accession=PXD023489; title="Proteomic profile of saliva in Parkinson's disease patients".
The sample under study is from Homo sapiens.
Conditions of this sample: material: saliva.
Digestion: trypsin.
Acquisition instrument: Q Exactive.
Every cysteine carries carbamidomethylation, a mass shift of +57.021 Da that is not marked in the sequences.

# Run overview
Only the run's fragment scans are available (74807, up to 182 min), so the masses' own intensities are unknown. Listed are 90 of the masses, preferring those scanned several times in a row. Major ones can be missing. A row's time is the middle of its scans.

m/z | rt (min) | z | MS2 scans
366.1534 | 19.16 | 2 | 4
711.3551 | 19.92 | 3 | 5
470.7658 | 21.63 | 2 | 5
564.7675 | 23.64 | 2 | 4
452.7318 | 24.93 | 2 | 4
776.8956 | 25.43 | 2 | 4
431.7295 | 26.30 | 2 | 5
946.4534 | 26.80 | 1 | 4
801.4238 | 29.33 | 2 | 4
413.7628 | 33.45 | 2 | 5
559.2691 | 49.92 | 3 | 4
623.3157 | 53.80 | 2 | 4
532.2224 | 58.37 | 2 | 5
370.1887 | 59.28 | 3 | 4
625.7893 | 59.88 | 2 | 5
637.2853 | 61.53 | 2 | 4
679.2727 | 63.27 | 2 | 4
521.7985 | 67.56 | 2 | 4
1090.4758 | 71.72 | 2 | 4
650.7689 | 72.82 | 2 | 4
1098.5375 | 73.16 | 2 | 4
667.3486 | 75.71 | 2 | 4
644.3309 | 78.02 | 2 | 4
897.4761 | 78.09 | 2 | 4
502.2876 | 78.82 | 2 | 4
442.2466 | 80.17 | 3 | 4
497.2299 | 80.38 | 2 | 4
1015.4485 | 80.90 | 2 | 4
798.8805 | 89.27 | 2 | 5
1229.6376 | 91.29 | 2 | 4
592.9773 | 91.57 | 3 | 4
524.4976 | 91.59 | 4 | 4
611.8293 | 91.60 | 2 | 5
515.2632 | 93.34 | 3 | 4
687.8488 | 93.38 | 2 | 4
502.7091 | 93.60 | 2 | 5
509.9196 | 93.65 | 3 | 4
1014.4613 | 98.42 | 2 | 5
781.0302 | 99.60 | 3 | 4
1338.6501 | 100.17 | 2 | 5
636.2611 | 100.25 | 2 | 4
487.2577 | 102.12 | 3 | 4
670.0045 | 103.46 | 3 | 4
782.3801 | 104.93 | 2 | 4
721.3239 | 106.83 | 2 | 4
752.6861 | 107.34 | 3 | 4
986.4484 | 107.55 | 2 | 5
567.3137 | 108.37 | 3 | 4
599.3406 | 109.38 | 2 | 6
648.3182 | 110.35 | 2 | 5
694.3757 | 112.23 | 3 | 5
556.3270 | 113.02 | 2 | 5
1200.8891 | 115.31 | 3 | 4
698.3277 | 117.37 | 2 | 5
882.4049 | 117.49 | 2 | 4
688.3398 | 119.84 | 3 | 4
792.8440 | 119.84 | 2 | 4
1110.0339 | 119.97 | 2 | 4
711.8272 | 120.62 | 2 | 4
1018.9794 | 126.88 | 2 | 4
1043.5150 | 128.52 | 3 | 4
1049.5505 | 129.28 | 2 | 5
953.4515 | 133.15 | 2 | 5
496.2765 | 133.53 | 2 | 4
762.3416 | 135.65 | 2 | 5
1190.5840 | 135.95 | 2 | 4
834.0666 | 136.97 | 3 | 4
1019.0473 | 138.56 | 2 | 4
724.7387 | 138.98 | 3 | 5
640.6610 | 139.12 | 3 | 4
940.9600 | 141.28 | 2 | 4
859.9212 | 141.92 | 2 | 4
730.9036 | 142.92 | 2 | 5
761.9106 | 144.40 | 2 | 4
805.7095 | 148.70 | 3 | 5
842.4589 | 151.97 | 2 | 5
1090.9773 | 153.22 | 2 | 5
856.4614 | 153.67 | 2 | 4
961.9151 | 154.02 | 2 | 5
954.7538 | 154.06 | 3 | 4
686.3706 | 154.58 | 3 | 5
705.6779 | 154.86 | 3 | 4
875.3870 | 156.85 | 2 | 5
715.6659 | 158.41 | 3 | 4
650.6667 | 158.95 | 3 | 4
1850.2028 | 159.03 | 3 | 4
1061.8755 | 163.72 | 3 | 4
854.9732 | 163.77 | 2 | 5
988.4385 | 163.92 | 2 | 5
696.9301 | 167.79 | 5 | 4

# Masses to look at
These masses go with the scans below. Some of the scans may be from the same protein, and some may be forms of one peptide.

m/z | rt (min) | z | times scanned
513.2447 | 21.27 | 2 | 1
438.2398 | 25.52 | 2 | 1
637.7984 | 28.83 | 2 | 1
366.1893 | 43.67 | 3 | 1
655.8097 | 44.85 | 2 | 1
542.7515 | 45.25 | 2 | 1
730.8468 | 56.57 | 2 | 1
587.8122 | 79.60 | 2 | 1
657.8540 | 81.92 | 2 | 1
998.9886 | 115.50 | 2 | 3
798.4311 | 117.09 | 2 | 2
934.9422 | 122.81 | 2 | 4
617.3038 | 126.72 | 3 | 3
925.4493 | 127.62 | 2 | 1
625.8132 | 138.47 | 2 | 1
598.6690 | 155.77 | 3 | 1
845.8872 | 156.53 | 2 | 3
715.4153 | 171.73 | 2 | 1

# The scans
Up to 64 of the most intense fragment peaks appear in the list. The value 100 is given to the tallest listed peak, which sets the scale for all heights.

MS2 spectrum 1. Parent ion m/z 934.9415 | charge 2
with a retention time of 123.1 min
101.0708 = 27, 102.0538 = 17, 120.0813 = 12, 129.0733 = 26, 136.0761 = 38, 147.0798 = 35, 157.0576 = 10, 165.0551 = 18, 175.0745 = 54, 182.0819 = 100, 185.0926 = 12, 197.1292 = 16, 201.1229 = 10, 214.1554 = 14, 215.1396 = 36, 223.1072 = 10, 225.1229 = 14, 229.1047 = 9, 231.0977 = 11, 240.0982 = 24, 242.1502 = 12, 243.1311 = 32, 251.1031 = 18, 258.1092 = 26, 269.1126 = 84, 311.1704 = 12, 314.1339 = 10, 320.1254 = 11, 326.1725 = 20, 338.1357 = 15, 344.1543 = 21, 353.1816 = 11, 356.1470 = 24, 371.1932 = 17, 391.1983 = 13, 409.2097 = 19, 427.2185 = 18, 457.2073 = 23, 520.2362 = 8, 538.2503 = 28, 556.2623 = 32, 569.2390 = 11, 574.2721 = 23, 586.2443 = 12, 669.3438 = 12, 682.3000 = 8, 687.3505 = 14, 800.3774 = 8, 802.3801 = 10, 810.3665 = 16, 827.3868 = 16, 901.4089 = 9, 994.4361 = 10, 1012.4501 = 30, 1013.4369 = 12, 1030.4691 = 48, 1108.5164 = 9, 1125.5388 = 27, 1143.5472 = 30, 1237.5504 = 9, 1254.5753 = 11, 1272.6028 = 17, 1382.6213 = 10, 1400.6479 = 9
Likeliest peptide: ELTTEIDNNIEQISSY, probability 99%
Interpreted peaks: 182.08: y1, 269.11: y2, 356.15: y3, 243.13: b2, 574.27: b5, 687.35: b6, 802.38: b7, 1030.47: b9, 1143.55: b10, 1272.60: b11, 1400.65: b12, 251.10: y2-H2O, 338.14: y3-H2O, 225.12: b2-H2O, 326.17: b3-H2O, 427.22: b4-H2O, 556.26: b5-H2O, 669.34: b6-H2O, 1012.45: b9-H2O, 1013.44: b9-NH3, 1125.54: b10-H2O, 1254.58: b11-H2O, 1382.62: b12-H2O, 102.05: a1, 215.14: a2, 201.12: IS internal, 214.16: QI-CO internal, 231.10: TE internal, 240.10: EQ-H2O internal, 242.15: QI internal, 258.11: EQ internal, 353.18: IEQ-H2O internal, 371.19: IEQ internal, 101.07: imm Q, 136.08: imm Y

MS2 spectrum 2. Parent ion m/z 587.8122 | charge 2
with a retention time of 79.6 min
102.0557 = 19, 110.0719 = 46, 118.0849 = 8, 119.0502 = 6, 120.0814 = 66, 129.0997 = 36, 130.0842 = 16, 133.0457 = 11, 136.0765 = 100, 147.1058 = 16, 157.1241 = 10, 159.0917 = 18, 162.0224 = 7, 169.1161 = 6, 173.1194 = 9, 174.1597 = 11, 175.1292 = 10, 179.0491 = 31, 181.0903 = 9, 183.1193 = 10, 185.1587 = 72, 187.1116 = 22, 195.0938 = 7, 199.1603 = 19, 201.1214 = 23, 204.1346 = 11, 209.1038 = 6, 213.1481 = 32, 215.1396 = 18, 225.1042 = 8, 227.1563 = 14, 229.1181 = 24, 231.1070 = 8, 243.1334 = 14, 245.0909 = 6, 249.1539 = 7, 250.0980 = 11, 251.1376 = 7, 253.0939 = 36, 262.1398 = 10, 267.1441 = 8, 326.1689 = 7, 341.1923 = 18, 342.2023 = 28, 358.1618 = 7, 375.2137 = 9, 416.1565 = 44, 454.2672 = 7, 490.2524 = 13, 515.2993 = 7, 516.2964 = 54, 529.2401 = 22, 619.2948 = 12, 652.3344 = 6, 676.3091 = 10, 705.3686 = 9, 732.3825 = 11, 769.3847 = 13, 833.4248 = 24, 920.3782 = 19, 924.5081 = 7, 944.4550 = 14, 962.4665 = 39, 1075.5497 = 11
Likeliest peptide: VLETLEDIDK, probability 90%
Interpreted peaks: 262.14: y2, 490.25: y4, 619.29: y5, 732.38: y6, 833.42: y7, 962.47: y8, 1075.55: y9, 342.20: b3, 130.08: y1-NH3, 944.46: y8-H2O, 102.06: imm E

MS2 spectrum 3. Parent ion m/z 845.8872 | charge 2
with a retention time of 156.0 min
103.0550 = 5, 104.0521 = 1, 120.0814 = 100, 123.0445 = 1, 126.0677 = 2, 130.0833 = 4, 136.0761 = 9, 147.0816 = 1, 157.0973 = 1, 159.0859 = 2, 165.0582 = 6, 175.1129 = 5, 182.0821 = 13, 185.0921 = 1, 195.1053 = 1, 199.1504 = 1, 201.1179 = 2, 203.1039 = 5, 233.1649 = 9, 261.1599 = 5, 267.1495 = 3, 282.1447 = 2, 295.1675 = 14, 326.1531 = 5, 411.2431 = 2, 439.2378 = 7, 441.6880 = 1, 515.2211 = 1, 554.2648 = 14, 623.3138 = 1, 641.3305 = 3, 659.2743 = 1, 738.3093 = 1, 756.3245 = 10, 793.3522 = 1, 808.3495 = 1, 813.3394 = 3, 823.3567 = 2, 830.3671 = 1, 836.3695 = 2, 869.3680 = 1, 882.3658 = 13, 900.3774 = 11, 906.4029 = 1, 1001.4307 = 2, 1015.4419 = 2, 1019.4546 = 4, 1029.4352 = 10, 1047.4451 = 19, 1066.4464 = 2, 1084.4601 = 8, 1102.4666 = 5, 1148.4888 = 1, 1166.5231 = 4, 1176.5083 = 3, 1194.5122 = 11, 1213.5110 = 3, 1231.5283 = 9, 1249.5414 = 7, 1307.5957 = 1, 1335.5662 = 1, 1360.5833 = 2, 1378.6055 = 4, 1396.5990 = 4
Likeliest peptide: TTPPMLDSDGSFFLY, probability 99%
Interpreted peaks: 182.08: y1, 295.17: y2, 203.10: b2, 641.33: b6, 1015.44: b10, 1102.47: b11, 1249.54: b12, 1396.60: b13, 830.37: y7-H2O, 185.09: b2-H2O, 282.14: b3-H2O, 623.31: b6-H2O, 1084.46: b11-H2O, 1231.53: b12-H2O, 1378.61: b13-H2O, 233.16: FL-CO internal, 261.16: FL internal, 326.15: PPM internal, 439.24: PPML internal, 554.26: PPMLD internal, 659.27: PMLDSD internal, 104.05: imm M, 120.08: imm F, 136.08: imm Y

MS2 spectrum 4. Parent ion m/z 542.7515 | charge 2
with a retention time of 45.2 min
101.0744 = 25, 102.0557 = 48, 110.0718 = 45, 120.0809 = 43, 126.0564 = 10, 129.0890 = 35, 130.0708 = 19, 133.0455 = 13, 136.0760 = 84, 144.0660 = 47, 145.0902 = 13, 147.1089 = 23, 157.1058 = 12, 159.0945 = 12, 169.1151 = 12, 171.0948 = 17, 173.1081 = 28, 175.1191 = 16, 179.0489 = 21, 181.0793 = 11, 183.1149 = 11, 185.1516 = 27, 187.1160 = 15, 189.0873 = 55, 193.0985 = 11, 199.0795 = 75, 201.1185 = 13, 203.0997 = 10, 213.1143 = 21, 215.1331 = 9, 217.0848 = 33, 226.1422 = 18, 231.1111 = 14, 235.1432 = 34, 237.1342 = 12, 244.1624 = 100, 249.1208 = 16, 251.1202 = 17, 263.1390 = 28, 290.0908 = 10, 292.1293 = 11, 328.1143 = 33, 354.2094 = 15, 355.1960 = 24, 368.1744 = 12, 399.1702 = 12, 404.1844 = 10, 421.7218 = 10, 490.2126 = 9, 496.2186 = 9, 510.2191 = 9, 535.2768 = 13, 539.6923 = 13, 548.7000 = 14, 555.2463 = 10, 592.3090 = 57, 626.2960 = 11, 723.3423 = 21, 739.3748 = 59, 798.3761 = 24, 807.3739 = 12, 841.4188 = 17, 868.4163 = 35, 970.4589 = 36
Likeliest peptide: DTEFGYQPK, probability 99%
Interpreted peaks: 244.16: y2, 535.28: y4, 592.31: y5, 739.37: y6, 868.42: y7, 217.08: b2, 354.21: y3-H2O, 355.20: y3-NH3, 328.11: b3-H2O, 189.09: a2, 496.22: FGYQ internal, 102.06: imm E, 120.08: imm F, 136.08: imm Y

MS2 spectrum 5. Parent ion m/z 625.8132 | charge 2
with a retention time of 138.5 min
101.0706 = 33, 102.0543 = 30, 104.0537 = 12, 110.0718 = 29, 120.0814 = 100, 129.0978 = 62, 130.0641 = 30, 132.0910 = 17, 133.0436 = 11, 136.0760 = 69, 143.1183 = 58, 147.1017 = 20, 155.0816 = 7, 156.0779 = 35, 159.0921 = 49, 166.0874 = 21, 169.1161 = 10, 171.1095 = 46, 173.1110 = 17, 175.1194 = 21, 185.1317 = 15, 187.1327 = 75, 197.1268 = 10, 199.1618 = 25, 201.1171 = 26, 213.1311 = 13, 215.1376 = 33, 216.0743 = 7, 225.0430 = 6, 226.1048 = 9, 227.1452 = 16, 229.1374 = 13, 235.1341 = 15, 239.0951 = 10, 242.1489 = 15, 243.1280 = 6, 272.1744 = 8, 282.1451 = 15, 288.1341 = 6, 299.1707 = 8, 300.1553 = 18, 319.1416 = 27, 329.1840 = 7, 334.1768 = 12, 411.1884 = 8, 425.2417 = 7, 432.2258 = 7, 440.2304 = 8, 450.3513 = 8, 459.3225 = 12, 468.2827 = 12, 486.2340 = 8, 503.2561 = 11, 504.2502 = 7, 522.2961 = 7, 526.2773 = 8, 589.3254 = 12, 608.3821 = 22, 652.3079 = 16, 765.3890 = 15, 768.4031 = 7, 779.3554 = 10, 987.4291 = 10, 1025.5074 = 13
Likeliest peptide: GLEWIGYIYH, probability 99%
Interpreted peaks: 156.08: y1, 319.14: y2, 432.23: y3, 652.31: y5, 765.39: y6, 171.11: b2, 300.16: b3, 486.23: b4, 282.15: b3-H2O, 143.12: a2, 334.18: IGY internal, 102.05: imm E, 110.07: imm H, 136.08: imm Y, 159.09: imm W

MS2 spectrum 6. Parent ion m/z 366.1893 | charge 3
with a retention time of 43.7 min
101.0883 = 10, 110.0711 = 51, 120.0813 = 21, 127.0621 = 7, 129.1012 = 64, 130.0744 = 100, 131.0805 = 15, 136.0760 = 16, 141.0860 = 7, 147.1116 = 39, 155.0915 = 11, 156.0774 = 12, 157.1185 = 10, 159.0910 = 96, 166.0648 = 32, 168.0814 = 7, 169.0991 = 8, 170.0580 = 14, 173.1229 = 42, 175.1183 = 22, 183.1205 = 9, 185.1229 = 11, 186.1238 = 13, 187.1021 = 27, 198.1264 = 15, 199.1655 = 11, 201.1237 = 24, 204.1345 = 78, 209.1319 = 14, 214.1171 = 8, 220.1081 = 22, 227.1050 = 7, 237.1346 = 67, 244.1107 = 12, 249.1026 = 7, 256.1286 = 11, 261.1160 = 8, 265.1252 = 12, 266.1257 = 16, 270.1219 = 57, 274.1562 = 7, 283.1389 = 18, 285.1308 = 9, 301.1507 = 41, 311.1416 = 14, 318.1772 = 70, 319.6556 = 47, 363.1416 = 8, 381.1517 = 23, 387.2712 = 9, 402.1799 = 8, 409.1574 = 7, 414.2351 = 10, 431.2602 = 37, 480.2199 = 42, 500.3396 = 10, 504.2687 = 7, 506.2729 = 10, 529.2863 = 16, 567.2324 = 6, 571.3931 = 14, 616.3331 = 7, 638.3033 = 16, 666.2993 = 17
Likeliest peptide: VHQDWLNGK, probability 99%
Interpreted peaks: 147.11: y1, 204.13: y2, 318.18: y3, 431.26: y4, 237.13: b2, 480.22: b4, 666.30: b5, 129.10: y1-H2O, 186.12: y2-H2O, 301.15: y3-NH3, 414.24: y4-NH3, 638.30: a5, 381.15: HQD internal, 567.23: HQDW internal, 110.07: imm H, 159.09: imm W

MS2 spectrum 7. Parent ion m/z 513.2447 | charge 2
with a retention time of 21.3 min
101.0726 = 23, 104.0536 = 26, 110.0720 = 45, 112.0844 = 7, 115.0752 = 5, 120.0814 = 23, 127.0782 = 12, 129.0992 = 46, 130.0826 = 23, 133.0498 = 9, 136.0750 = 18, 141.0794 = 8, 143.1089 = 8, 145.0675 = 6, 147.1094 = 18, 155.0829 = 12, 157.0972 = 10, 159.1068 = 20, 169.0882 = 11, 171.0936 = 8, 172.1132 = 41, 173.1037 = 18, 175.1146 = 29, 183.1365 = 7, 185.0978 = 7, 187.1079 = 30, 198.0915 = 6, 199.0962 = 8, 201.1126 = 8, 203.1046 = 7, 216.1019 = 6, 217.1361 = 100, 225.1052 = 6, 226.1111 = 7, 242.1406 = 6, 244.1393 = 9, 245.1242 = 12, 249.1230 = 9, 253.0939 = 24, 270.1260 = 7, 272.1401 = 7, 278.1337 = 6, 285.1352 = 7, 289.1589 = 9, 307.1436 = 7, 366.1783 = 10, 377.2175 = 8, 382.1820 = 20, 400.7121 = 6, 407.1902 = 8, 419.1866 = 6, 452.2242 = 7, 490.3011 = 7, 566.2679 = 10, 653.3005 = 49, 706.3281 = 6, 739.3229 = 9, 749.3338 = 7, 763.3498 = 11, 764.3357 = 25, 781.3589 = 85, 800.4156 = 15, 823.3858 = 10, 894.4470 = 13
Likeliest peptide: MIQSNYNR, probability 99%
Interpreted peaks: 289.16: y2, 452.22: y3, 566.27: y4, 653.30: y5, 781.36: y6, 894.45: y7, 763.35: y6-H2O, 764.34: y6-NH3, 382.18: y6-H2O++, 217.14: a2, 104.05: imm M, 136.08: imm Y

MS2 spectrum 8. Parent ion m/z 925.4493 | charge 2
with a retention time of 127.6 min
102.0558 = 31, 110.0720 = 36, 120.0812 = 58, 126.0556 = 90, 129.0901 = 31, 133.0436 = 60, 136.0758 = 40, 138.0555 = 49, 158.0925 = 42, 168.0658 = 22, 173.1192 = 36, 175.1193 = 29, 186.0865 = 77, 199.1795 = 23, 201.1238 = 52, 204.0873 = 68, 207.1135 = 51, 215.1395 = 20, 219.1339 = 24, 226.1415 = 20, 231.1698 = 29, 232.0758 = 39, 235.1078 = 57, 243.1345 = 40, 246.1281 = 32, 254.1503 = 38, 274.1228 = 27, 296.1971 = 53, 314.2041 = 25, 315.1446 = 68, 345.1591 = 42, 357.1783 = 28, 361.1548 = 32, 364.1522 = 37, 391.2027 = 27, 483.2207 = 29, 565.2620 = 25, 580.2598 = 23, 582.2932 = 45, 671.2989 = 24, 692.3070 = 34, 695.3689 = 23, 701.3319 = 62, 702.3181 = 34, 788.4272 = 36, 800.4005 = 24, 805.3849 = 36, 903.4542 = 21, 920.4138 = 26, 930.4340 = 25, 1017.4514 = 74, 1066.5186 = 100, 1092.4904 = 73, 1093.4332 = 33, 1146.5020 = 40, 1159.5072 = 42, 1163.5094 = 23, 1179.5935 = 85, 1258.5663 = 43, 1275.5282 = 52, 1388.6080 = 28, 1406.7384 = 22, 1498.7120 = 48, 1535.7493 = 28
Likeliest peptide: NAEENLIYDYHLIDK, probability 99%
Interpreted peaks: 788.43: y6, 903.45: y7, 1066.52: y8, 1179.59: y9, 1406.74: y11, 1535.75: y12, 186.09: b2, 671.30: b6, 158.09: a2, 357.18: ENL internal, 102.06: imm E, 110.07: imm H, 136.08: imm Y

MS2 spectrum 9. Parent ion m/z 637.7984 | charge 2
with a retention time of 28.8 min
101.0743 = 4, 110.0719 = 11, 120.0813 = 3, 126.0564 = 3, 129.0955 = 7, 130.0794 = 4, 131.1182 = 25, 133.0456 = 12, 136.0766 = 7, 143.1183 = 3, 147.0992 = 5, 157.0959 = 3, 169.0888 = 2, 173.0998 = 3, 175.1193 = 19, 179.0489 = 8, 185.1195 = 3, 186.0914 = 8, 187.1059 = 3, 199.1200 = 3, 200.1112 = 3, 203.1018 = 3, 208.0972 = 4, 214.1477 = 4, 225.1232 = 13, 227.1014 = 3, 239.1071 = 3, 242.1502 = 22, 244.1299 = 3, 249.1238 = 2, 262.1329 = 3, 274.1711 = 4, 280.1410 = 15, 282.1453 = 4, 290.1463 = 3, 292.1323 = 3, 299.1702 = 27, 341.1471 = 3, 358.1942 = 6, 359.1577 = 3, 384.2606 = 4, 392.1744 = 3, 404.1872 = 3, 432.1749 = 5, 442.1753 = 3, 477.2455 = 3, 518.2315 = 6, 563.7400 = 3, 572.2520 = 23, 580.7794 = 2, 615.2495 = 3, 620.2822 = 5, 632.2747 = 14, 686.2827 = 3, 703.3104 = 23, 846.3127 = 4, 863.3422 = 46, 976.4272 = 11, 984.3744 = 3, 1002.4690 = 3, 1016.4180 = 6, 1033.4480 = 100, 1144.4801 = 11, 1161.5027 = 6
Likeliest peptide: IQGLCANNNDR, probability 99%
Interpreted peaks: 175.12: y1, 290.15: y2, 404.19: y3, 518.23: y4, 632.27: y5, 703.31: y6, 863.34: y7, 432.17: y7++, 976.43: y8, 1033.45: y9, 1161.50: y10, 242.15: b2, 299.17: b3, 615.25: y5-NH3, 686.28: y6-NH3, 846.31: y7-NH3, 1016.42: y9-NH3, 1144.48: y10-NH3, 572.25: y10-H2O++, 225.12: b2-NH3, 282.15: b3-NH3

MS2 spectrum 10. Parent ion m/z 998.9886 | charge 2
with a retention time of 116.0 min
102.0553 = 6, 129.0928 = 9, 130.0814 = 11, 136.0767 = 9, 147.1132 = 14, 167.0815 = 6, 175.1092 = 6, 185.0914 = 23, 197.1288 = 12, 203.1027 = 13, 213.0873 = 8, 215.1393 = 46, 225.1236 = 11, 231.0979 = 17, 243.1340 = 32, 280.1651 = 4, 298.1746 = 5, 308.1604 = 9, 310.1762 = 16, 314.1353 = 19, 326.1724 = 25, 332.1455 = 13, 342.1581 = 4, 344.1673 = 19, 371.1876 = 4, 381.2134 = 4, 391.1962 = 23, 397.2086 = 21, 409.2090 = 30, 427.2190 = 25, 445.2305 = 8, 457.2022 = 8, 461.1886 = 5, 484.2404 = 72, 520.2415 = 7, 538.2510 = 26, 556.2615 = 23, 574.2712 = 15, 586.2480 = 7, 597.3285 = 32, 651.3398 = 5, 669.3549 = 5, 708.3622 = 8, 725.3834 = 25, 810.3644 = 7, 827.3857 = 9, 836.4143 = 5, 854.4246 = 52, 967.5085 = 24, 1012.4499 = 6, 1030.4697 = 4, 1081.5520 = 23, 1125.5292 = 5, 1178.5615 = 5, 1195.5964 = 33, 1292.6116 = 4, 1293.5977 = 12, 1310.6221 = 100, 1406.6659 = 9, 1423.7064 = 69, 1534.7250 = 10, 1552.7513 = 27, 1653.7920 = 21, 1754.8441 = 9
Compared with scan 1, this peptide measures about 128.09 Da heavier. The peaks in common include scan 1's b2, b5 and b9. Shifted by that mass: scan 1's y1 to 310.18 (y2 here), y2 to 397.21 (y3 here), y3 to 484.24 (y4 here).
Likeliest peptide: ELTTEIDNNIEQISSYK, probability 99%
Interpreted peaks: 147.11: y1, 310.18: y2, 397.21: y3, 484.24: y4, 597.33: y5, 725.38: y6, 854.42: y7, 967.51: y8, 1081.55: y9, 1195.60: y10, 1310.62: y11, 1423.71: y12, 1552.75: y13, 1653.79: y14, 1754.84: y15, 243.13: b2, 445.23: b4, 574.27: b5, 1030.47: b9, 708.36: y6-NH3, 836.41: y7-H2O, 1178.56: y10-NH3, 1292.61: y11-H2O, 1293.60: y11-NH3, 225.12: b2-H2O, 326.17: b3-H2O, 427.22: b4-H2O, 556.26: b5-H2O, 1012.45: b9-H2O, 102.06: a1, 215.14: a2, 175.11: TT-CO internal, 185.09: TT-H2O internal, 203.10: TT internal, 213.09: TE-H2O internal, 231.10: TE internal, 314.14: TTE-H2O internal, 332.15: TTE internal, 457.20: IDNN internal, 136.08: imm Y

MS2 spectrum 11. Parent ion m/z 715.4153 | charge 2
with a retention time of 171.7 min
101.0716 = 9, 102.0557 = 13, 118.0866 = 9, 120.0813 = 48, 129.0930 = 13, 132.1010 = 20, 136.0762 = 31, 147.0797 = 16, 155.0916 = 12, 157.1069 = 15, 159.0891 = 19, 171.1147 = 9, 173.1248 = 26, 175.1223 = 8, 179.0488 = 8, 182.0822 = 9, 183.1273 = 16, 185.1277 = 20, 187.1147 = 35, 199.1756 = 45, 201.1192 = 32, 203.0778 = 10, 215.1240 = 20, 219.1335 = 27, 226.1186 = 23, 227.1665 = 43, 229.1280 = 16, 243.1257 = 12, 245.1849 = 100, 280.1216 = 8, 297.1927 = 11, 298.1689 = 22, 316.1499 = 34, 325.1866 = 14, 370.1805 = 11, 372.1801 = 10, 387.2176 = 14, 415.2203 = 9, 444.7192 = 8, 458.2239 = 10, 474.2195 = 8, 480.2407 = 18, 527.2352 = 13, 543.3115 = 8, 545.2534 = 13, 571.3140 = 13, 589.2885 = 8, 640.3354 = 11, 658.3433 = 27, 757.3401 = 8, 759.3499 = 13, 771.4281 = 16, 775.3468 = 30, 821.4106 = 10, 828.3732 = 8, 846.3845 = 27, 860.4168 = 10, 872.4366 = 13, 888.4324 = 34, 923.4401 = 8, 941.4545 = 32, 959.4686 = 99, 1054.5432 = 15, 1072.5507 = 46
Likeliest peptide: LSDVSSGELALIIL, probability 90%
Interpreted peaks: 132.10: y1, 245.18: y2, 316.15: b3, 415.22: b4, 589.29: b6, 775.35: b8, 888.43: b9, 959.47: b10, 1072.55: b11, 757.34: b8-H2O, 941.45: b10-H2O, 1054.54: b11-H2O, 102.06: imm E

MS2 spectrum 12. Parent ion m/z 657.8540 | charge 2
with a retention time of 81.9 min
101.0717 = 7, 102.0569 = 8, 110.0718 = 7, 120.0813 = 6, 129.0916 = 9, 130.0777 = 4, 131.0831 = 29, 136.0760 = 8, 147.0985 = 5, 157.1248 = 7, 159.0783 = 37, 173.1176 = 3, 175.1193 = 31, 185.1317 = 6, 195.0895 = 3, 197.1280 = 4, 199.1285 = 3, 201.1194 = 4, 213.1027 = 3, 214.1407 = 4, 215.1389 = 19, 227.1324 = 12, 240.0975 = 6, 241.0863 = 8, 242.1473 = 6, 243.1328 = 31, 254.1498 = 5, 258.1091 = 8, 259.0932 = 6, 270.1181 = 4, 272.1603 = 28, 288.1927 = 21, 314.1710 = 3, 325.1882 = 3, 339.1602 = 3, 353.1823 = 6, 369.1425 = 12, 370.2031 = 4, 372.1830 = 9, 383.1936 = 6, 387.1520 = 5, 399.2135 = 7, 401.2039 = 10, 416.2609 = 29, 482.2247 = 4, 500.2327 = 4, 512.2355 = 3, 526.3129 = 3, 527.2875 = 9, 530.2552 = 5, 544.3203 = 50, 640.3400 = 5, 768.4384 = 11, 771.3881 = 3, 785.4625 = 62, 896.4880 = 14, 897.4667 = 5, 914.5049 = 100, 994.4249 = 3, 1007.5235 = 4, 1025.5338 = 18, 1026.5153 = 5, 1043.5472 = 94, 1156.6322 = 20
Likeliest peptide: SALEEQLQQIR, probability 99%
Interpreted peaks: 175.12: y1, 416.26: y3, 544.32: y4, 785.46: y6, 914.50: y7, 1043.55: y8, 1156.63: y9, 159.08: b2, 272.16: b3, 401.20: b4, 771.39: b7, 526.31: y4-H2O, 768.44: y6-NH3, 896.49: y7-H2O, 1025.53: y8-H2O, 1026.52: y8-NH3, 254.15: b3-H2O, 383.19: b4-H2O, 512.24: b5-H2O, 131.08: a2, 215.14: LE-CO internal, 240.10: EQ-H2O internal, 243.13: LE internal, 258.11: EQ internal, 259.09: EE internal, 314.17: ALE internal, 369.14: EEQ-H2O internal, 387.15: EEQ internal, 500.23: LEEQ internal, 101.07: imm Q

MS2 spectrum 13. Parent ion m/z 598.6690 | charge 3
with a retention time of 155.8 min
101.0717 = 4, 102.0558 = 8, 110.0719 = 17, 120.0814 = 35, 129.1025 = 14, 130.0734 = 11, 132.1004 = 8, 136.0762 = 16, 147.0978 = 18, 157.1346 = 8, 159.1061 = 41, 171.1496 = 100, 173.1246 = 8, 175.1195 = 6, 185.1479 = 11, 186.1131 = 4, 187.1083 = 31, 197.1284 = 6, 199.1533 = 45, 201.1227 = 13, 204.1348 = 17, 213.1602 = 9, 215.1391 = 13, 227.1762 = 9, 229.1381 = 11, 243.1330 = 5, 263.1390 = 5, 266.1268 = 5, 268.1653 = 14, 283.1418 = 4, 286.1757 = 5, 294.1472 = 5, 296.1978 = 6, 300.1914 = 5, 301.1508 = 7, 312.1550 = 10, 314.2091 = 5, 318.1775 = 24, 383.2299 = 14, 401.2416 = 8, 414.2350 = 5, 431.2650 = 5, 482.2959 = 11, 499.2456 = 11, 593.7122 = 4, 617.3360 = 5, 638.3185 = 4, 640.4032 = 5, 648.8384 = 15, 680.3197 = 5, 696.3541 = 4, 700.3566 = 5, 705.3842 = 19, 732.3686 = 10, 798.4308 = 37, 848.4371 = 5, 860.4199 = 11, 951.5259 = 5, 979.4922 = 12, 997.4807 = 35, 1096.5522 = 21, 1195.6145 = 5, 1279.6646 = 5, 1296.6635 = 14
Relative to scan 6, the neutral mass is about 697.44 Da heavier. The peaks in common include that scan's y2, y3 and y4.
Likeliest peptide: VVSVLTVVHQDWLNGK, probability 99%
Interpreted peaks: 204.13: y2, 318.18: y3, 431.27: y4, 617.34: y5, 732.37: y6, 860.42: y7, 997.48: y8, 499.25: y8++, 1096.55: y9, 1195.61: y10, 1296.66: y11, 648.84: y11++, 705.38: y12++, 798.43: y14++, 286.18: b3, 129.10: y1-H2O, 187.11: y2-NH3, 301.15: y3-NH3, 414.24: y4-NH3, 979.49: y8-H2O, 1279.66: y11-NH3, 268.17: b3-H2O, 171.15: a2, 197.13: LT-H2O internal, 201.12: TV internal, 213.16: VL internal, 215.14: LT internal, 266.13: HQ internal, 296.20: VLT-H2O internal, 300.19: SVL internal, 314.21: VLT internal, 401.24: SVLT internal, 101.07: imm Q, 110.07: imm H

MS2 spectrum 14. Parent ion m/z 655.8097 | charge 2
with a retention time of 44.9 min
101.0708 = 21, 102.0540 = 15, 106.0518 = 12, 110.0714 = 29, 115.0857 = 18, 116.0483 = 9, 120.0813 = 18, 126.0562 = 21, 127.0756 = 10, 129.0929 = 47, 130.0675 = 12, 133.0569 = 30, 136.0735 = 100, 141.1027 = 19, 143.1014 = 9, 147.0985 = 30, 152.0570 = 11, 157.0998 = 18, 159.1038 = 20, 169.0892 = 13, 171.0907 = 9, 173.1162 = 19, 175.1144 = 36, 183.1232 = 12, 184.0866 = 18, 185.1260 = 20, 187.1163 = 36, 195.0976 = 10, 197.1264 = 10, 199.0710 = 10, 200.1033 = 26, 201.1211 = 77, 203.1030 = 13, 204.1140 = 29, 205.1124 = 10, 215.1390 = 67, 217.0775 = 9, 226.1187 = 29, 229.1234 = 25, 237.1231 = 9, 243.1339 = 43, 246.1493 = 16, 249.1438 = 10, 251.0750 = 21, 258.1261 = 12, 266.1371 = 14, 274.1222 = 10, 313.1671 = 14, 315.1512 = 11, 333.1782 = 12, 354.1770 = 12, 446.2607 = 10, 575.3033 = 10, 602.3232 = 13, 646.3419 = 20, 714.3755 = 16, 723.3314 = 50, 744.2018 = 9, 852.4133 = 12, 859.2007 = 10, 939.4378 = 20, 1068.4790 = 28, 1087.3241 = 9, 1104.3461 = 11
Likeliest peptide: LEESNYELEGK, probability 85%
Interpreted peaks: 333.18: y3, 446.26: y4, 575.30: y5, 852.41: y7, 939.44: y8, 1068.48: y9, 243.13: b2, 215.14: a2, 102.05: imm E, 136.07: imm Y

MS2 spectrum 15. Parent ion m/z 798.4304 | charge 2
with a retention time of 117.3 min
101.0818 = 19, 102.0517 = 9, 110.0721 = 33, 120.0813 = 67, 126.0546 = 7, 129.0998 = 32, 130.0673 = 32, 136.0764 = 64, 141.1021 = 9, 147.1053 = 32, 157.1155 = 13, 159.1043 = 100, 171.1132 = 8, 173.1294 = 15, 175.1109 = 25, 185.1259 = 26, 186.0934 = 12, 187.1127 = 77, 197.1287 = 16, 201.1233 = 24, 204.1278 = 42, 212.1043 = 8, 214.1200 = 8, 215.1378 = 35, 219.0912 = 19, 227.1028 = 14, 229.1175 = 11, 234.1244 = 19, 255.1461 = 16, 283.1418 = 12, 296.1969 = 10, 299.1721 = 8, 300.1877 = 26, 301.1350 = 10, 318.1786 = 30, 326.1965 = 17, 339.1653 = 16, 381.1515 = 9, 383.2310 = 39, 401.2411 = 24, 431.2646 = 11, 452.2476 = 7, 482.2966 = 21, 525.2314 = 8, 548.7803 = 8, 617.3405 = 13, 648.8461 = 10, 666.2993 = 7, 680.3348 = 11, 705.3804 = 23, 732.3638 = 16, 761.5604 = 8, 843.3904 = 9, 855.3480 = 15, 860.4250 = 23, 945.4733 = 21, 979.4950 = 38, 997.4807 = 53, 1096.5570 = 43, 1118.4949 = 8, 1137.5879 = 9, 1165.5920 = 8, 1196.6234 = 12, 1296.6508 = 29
Relative to scan 13, this peptide measures about 198.14 Da lighter. The peaks in common include that scan's y5, y6, y7, y8, y9, y11, y11++ and y12++.
Likeliest peptide: SVLTVVHQDWLNGK, probability 99%
Interpreted peaks: 318.18: y3, 431.26: y4, 617.34: y5, 732.36: y6, 860.43: y7, 997.48: y8, 1096.56: y9, 548.78: y9++, 1296.65: y11, 648.85: y11++, 705.38: y12++, 300.19: b3, 401.24: b4, 1165.59: b10, 843.39: y7-NH3, 383.23: b4-H2O, 482.30: b5-H2O, 381.15: HQD internal, 110.07: imm H

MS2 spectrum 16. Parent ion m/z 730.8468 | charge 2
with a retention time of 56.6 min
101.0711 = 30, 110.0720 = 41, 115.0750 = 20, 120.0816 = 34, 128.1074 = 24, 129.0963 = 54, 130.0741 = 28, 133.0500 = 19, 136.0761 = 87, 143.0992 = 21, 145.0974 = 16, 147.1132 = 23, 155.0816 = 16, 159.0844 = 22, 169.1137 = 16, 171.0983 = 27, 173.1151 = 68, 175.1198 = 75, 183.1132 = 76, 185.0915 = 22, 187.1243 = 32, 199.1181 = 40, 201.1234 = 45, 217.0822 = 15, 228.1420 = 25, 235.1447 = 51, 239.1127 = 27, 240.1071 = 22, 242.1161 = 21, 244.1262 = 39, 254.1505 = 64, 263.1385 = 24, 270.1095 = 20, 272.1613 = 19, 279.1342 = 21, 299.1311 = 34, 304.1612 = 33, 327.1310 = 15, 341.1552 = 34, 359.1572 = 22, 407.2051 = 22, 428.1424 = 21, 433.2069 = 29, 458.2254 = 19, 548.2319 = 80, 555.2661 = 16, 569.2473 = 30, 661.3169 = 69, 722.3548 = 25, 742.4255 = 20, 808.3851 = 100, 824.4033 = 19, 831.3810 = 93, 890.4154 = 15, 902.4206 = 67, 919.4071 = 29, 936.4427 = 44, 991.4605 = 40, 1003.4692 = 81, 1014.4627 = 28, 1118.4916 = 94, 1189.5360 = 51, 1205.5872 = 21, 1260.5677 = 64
Likeliest peptide: VTAADTAVYYCAR, probability 99%
Interpreted peaks: 175.12: y1, 569.25: y4, 831.38: y6, 902.42: y7, 1003.47: y8, 1118.49: y9, 1189.54: y10, 1260.57: y11, 201.12: b2, 272.16: b3, 458.23: b5, 183.11: b2-H2O, 254.15: b3-H2O, 359.16: TAAD internal, 136.08: imm Y

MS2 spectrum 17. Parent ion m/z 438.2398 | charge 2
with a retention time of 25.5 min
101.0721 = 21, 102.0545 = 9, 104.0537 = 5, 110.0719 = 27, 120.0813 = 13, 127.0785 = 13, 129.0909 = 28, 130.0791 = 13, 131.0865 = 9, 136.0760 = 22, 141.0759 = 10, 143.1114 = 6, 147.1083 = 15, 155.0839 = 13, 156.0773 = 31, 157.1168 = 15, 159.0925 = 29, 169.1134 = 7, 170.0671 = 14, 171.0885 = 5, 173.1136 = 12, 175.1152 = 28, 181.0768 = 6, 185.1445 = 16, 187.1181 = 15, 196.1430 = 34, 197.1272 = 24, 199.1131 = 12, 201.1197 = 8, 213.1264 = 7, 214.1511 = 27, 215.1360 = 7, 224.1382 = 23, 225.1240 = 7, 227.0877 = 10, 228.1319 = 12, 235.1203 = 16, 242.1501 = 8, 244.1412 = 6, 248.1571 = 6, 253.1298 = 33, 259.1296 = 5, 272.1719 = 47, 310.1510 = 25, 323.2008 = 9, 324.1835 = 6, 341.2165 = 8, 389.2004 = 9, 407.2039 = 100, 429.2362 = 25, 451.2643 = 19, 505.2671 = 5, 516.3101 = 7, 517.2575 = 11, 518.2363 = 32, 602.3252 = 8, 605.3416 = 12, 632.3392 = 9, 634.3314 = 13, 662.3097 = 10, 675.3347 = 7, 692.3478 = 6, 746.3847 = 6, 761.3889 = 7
Likeliest peptide: QLVQPGPH, probability 99%
Interpreted peaks: 156.08: y1, 253.13: y2, 310.15: y3, 407.20: y4, 634.33: y6, 242.15: b2, 341.22: b3, 235.12: y2-H2O, 518.24: y5-NH3, 224.14: b2-H2O, 225.12: b2-NH3, 451.26: b4-H2O, 605.34: b6-H2O, 101.07: a1, 429.24: precursor-H2O++, 110.07: imm H

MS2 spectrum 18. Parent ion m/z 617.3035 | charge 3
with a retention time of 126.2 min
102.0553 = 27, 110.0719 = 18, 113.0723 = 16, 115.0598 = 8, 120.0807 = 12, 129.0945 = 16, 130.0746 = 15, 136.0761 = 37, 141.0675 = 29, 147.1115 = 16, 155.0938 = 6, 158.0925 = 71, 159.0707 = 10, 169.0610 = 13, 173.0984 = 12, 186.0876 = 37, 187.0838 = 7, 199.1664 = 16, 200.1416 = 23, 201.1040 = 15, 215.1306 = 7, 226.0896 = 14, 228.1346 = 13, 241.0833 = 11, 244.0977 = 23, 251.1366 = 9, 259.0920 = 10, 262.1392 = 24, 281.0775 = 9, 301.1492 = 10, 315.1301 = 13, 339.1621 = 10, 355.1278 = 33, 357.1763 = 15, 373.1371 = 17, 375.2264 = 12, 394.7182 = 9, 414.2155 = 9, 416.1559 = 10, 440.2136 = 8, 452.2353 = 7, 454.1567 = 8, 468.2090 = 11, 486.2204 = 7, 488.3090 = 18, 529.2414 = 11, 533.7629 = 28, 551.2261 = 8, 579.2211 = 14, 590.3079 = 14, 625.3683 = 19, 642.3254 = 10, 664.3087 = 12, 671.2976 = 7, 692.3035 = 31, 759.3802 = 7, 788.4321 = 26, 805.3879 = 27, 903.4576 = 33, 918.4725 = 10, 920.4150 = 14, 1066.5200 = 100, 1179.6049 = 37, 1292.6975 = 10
Same neutral mass as scan 8, at another charge. The peaks in common include scan 8's b2, b6, y6, y7, y8 and y9.
Likeliest peptide: NAEENLIYDYHLIDK, probability 99%
Interpreted peaks: 147.11: y1, 262.14: y2, 375.23: y3, 488.31: y4, 625.37: y5, 788.43: y6, 394.72: y6++, 903.46: y7, 452.24: y7++, 1066.52: y8, 533.76: y8++, 1179.60: y9, 590.31: y9++, 1292.70: y10, 186.09: b2, 315.13: b3, 671.30: b6, 759.38: y12-H2O++, 169.06: b2-NH3, 158.09: a2, 200.14: NL-CO internal, 228.13: NL internal, 241.08: EE-H2O internal, 259.09: EE internal, 355.13: EEN-H2O internal, 357.18: ENL internal, 373.14: EEN internal, 414.22: YHL internal, 416.16: DYH internal, 486.22: EENL internal, 529.24: DYHL internal, 579.22: YDYH internal, 102.06: imm E, 110.07: imm H, 136.08: imm Y

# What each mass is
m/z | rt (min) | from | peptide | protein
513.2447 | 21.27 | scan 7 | MIQSNYNR | TCN1
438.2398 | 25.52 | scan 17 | QLVQPGPH | PRSS27
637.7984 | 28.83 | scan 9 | IQGLCANNNDR | TCN1
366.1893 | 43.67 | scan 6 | VHQDWLNGK | IGHG2
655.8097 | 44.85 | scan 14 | LEESNYELEGK | KRT10 (or a close relative)
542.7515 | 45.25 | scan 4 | DTEFGYQPK | PRSS27
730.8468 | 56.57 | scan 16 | VTAADTAVYYCAR | IGHV4-30-2 (or a close relative)
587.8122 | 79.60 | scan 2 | VLETLEDIDK | RCN1
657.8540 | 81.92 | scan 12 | SALEEQLQQIR | KRT10 (or a close relative)
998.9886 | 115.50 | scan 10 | ELTTEIDNNIEQISSYK | KRT10 (or a close relative)
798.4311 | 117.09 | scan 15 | SVLTVVHQDWLNGK | IGHG2
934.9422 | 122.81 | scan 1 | ELTTEIDNNIEQISSY | KRT10 (or a close relative)
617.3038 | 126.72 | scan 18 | NAEENLIYDYHLIDK | TCN1
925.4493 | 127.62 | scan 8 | NAEENLIYDYHLIDK | TCN1
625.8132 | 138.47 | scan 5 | GLEWIGYIYH | IGHV4-30-2
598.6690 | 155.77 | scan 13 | VVSVLTVVHQDWLNGK | IGHG2
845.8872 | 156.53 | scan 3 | TTPPMLDSDGSFFLY | IGHG2 (or a close relative)
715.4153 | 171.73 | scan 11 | LSDVSSGELALIIL | TCN1

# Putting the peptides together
- Scans 1, 10, 12 and 14: 4 peptides of Keratin, type I cytoskeletal 10 (KRT10, P13645). These scans cover residues 167-177, 346-362 and 412-422 of its 584 residues.
- Scans 3, 6, 13 and 15: 4 peptides of Immunoglobulin heavy constant gamma 2 (IGHG2, P01859). These scans cover residues 181-196 and 272-286 of its 395 residues. 1 of the peptides could also come from a close relative.
- Scans 4 and 17: 2 peptides of Serine protease 27 (PRSS27, Q9BQR3). These scans cover residues 94-101 and 198-206 of its 290 residues.
- Scans 5 and 16: 2 peptides of Immunoglobulin heavy variable 4-30-2 (IGHV4-30-2, A0A087WSY4). These scans cover residues 65-74 and 106-118 of its 118 residues. 1 of the peptides could also come from a close relative.
- Scans 7, 8, 9, 11 and 18: 4 peptides of Transcobalamin-1 (TCN1, P20061). These scans cover residues 43-50, 87-100, 107-121 and 389-399 of its 433 residues.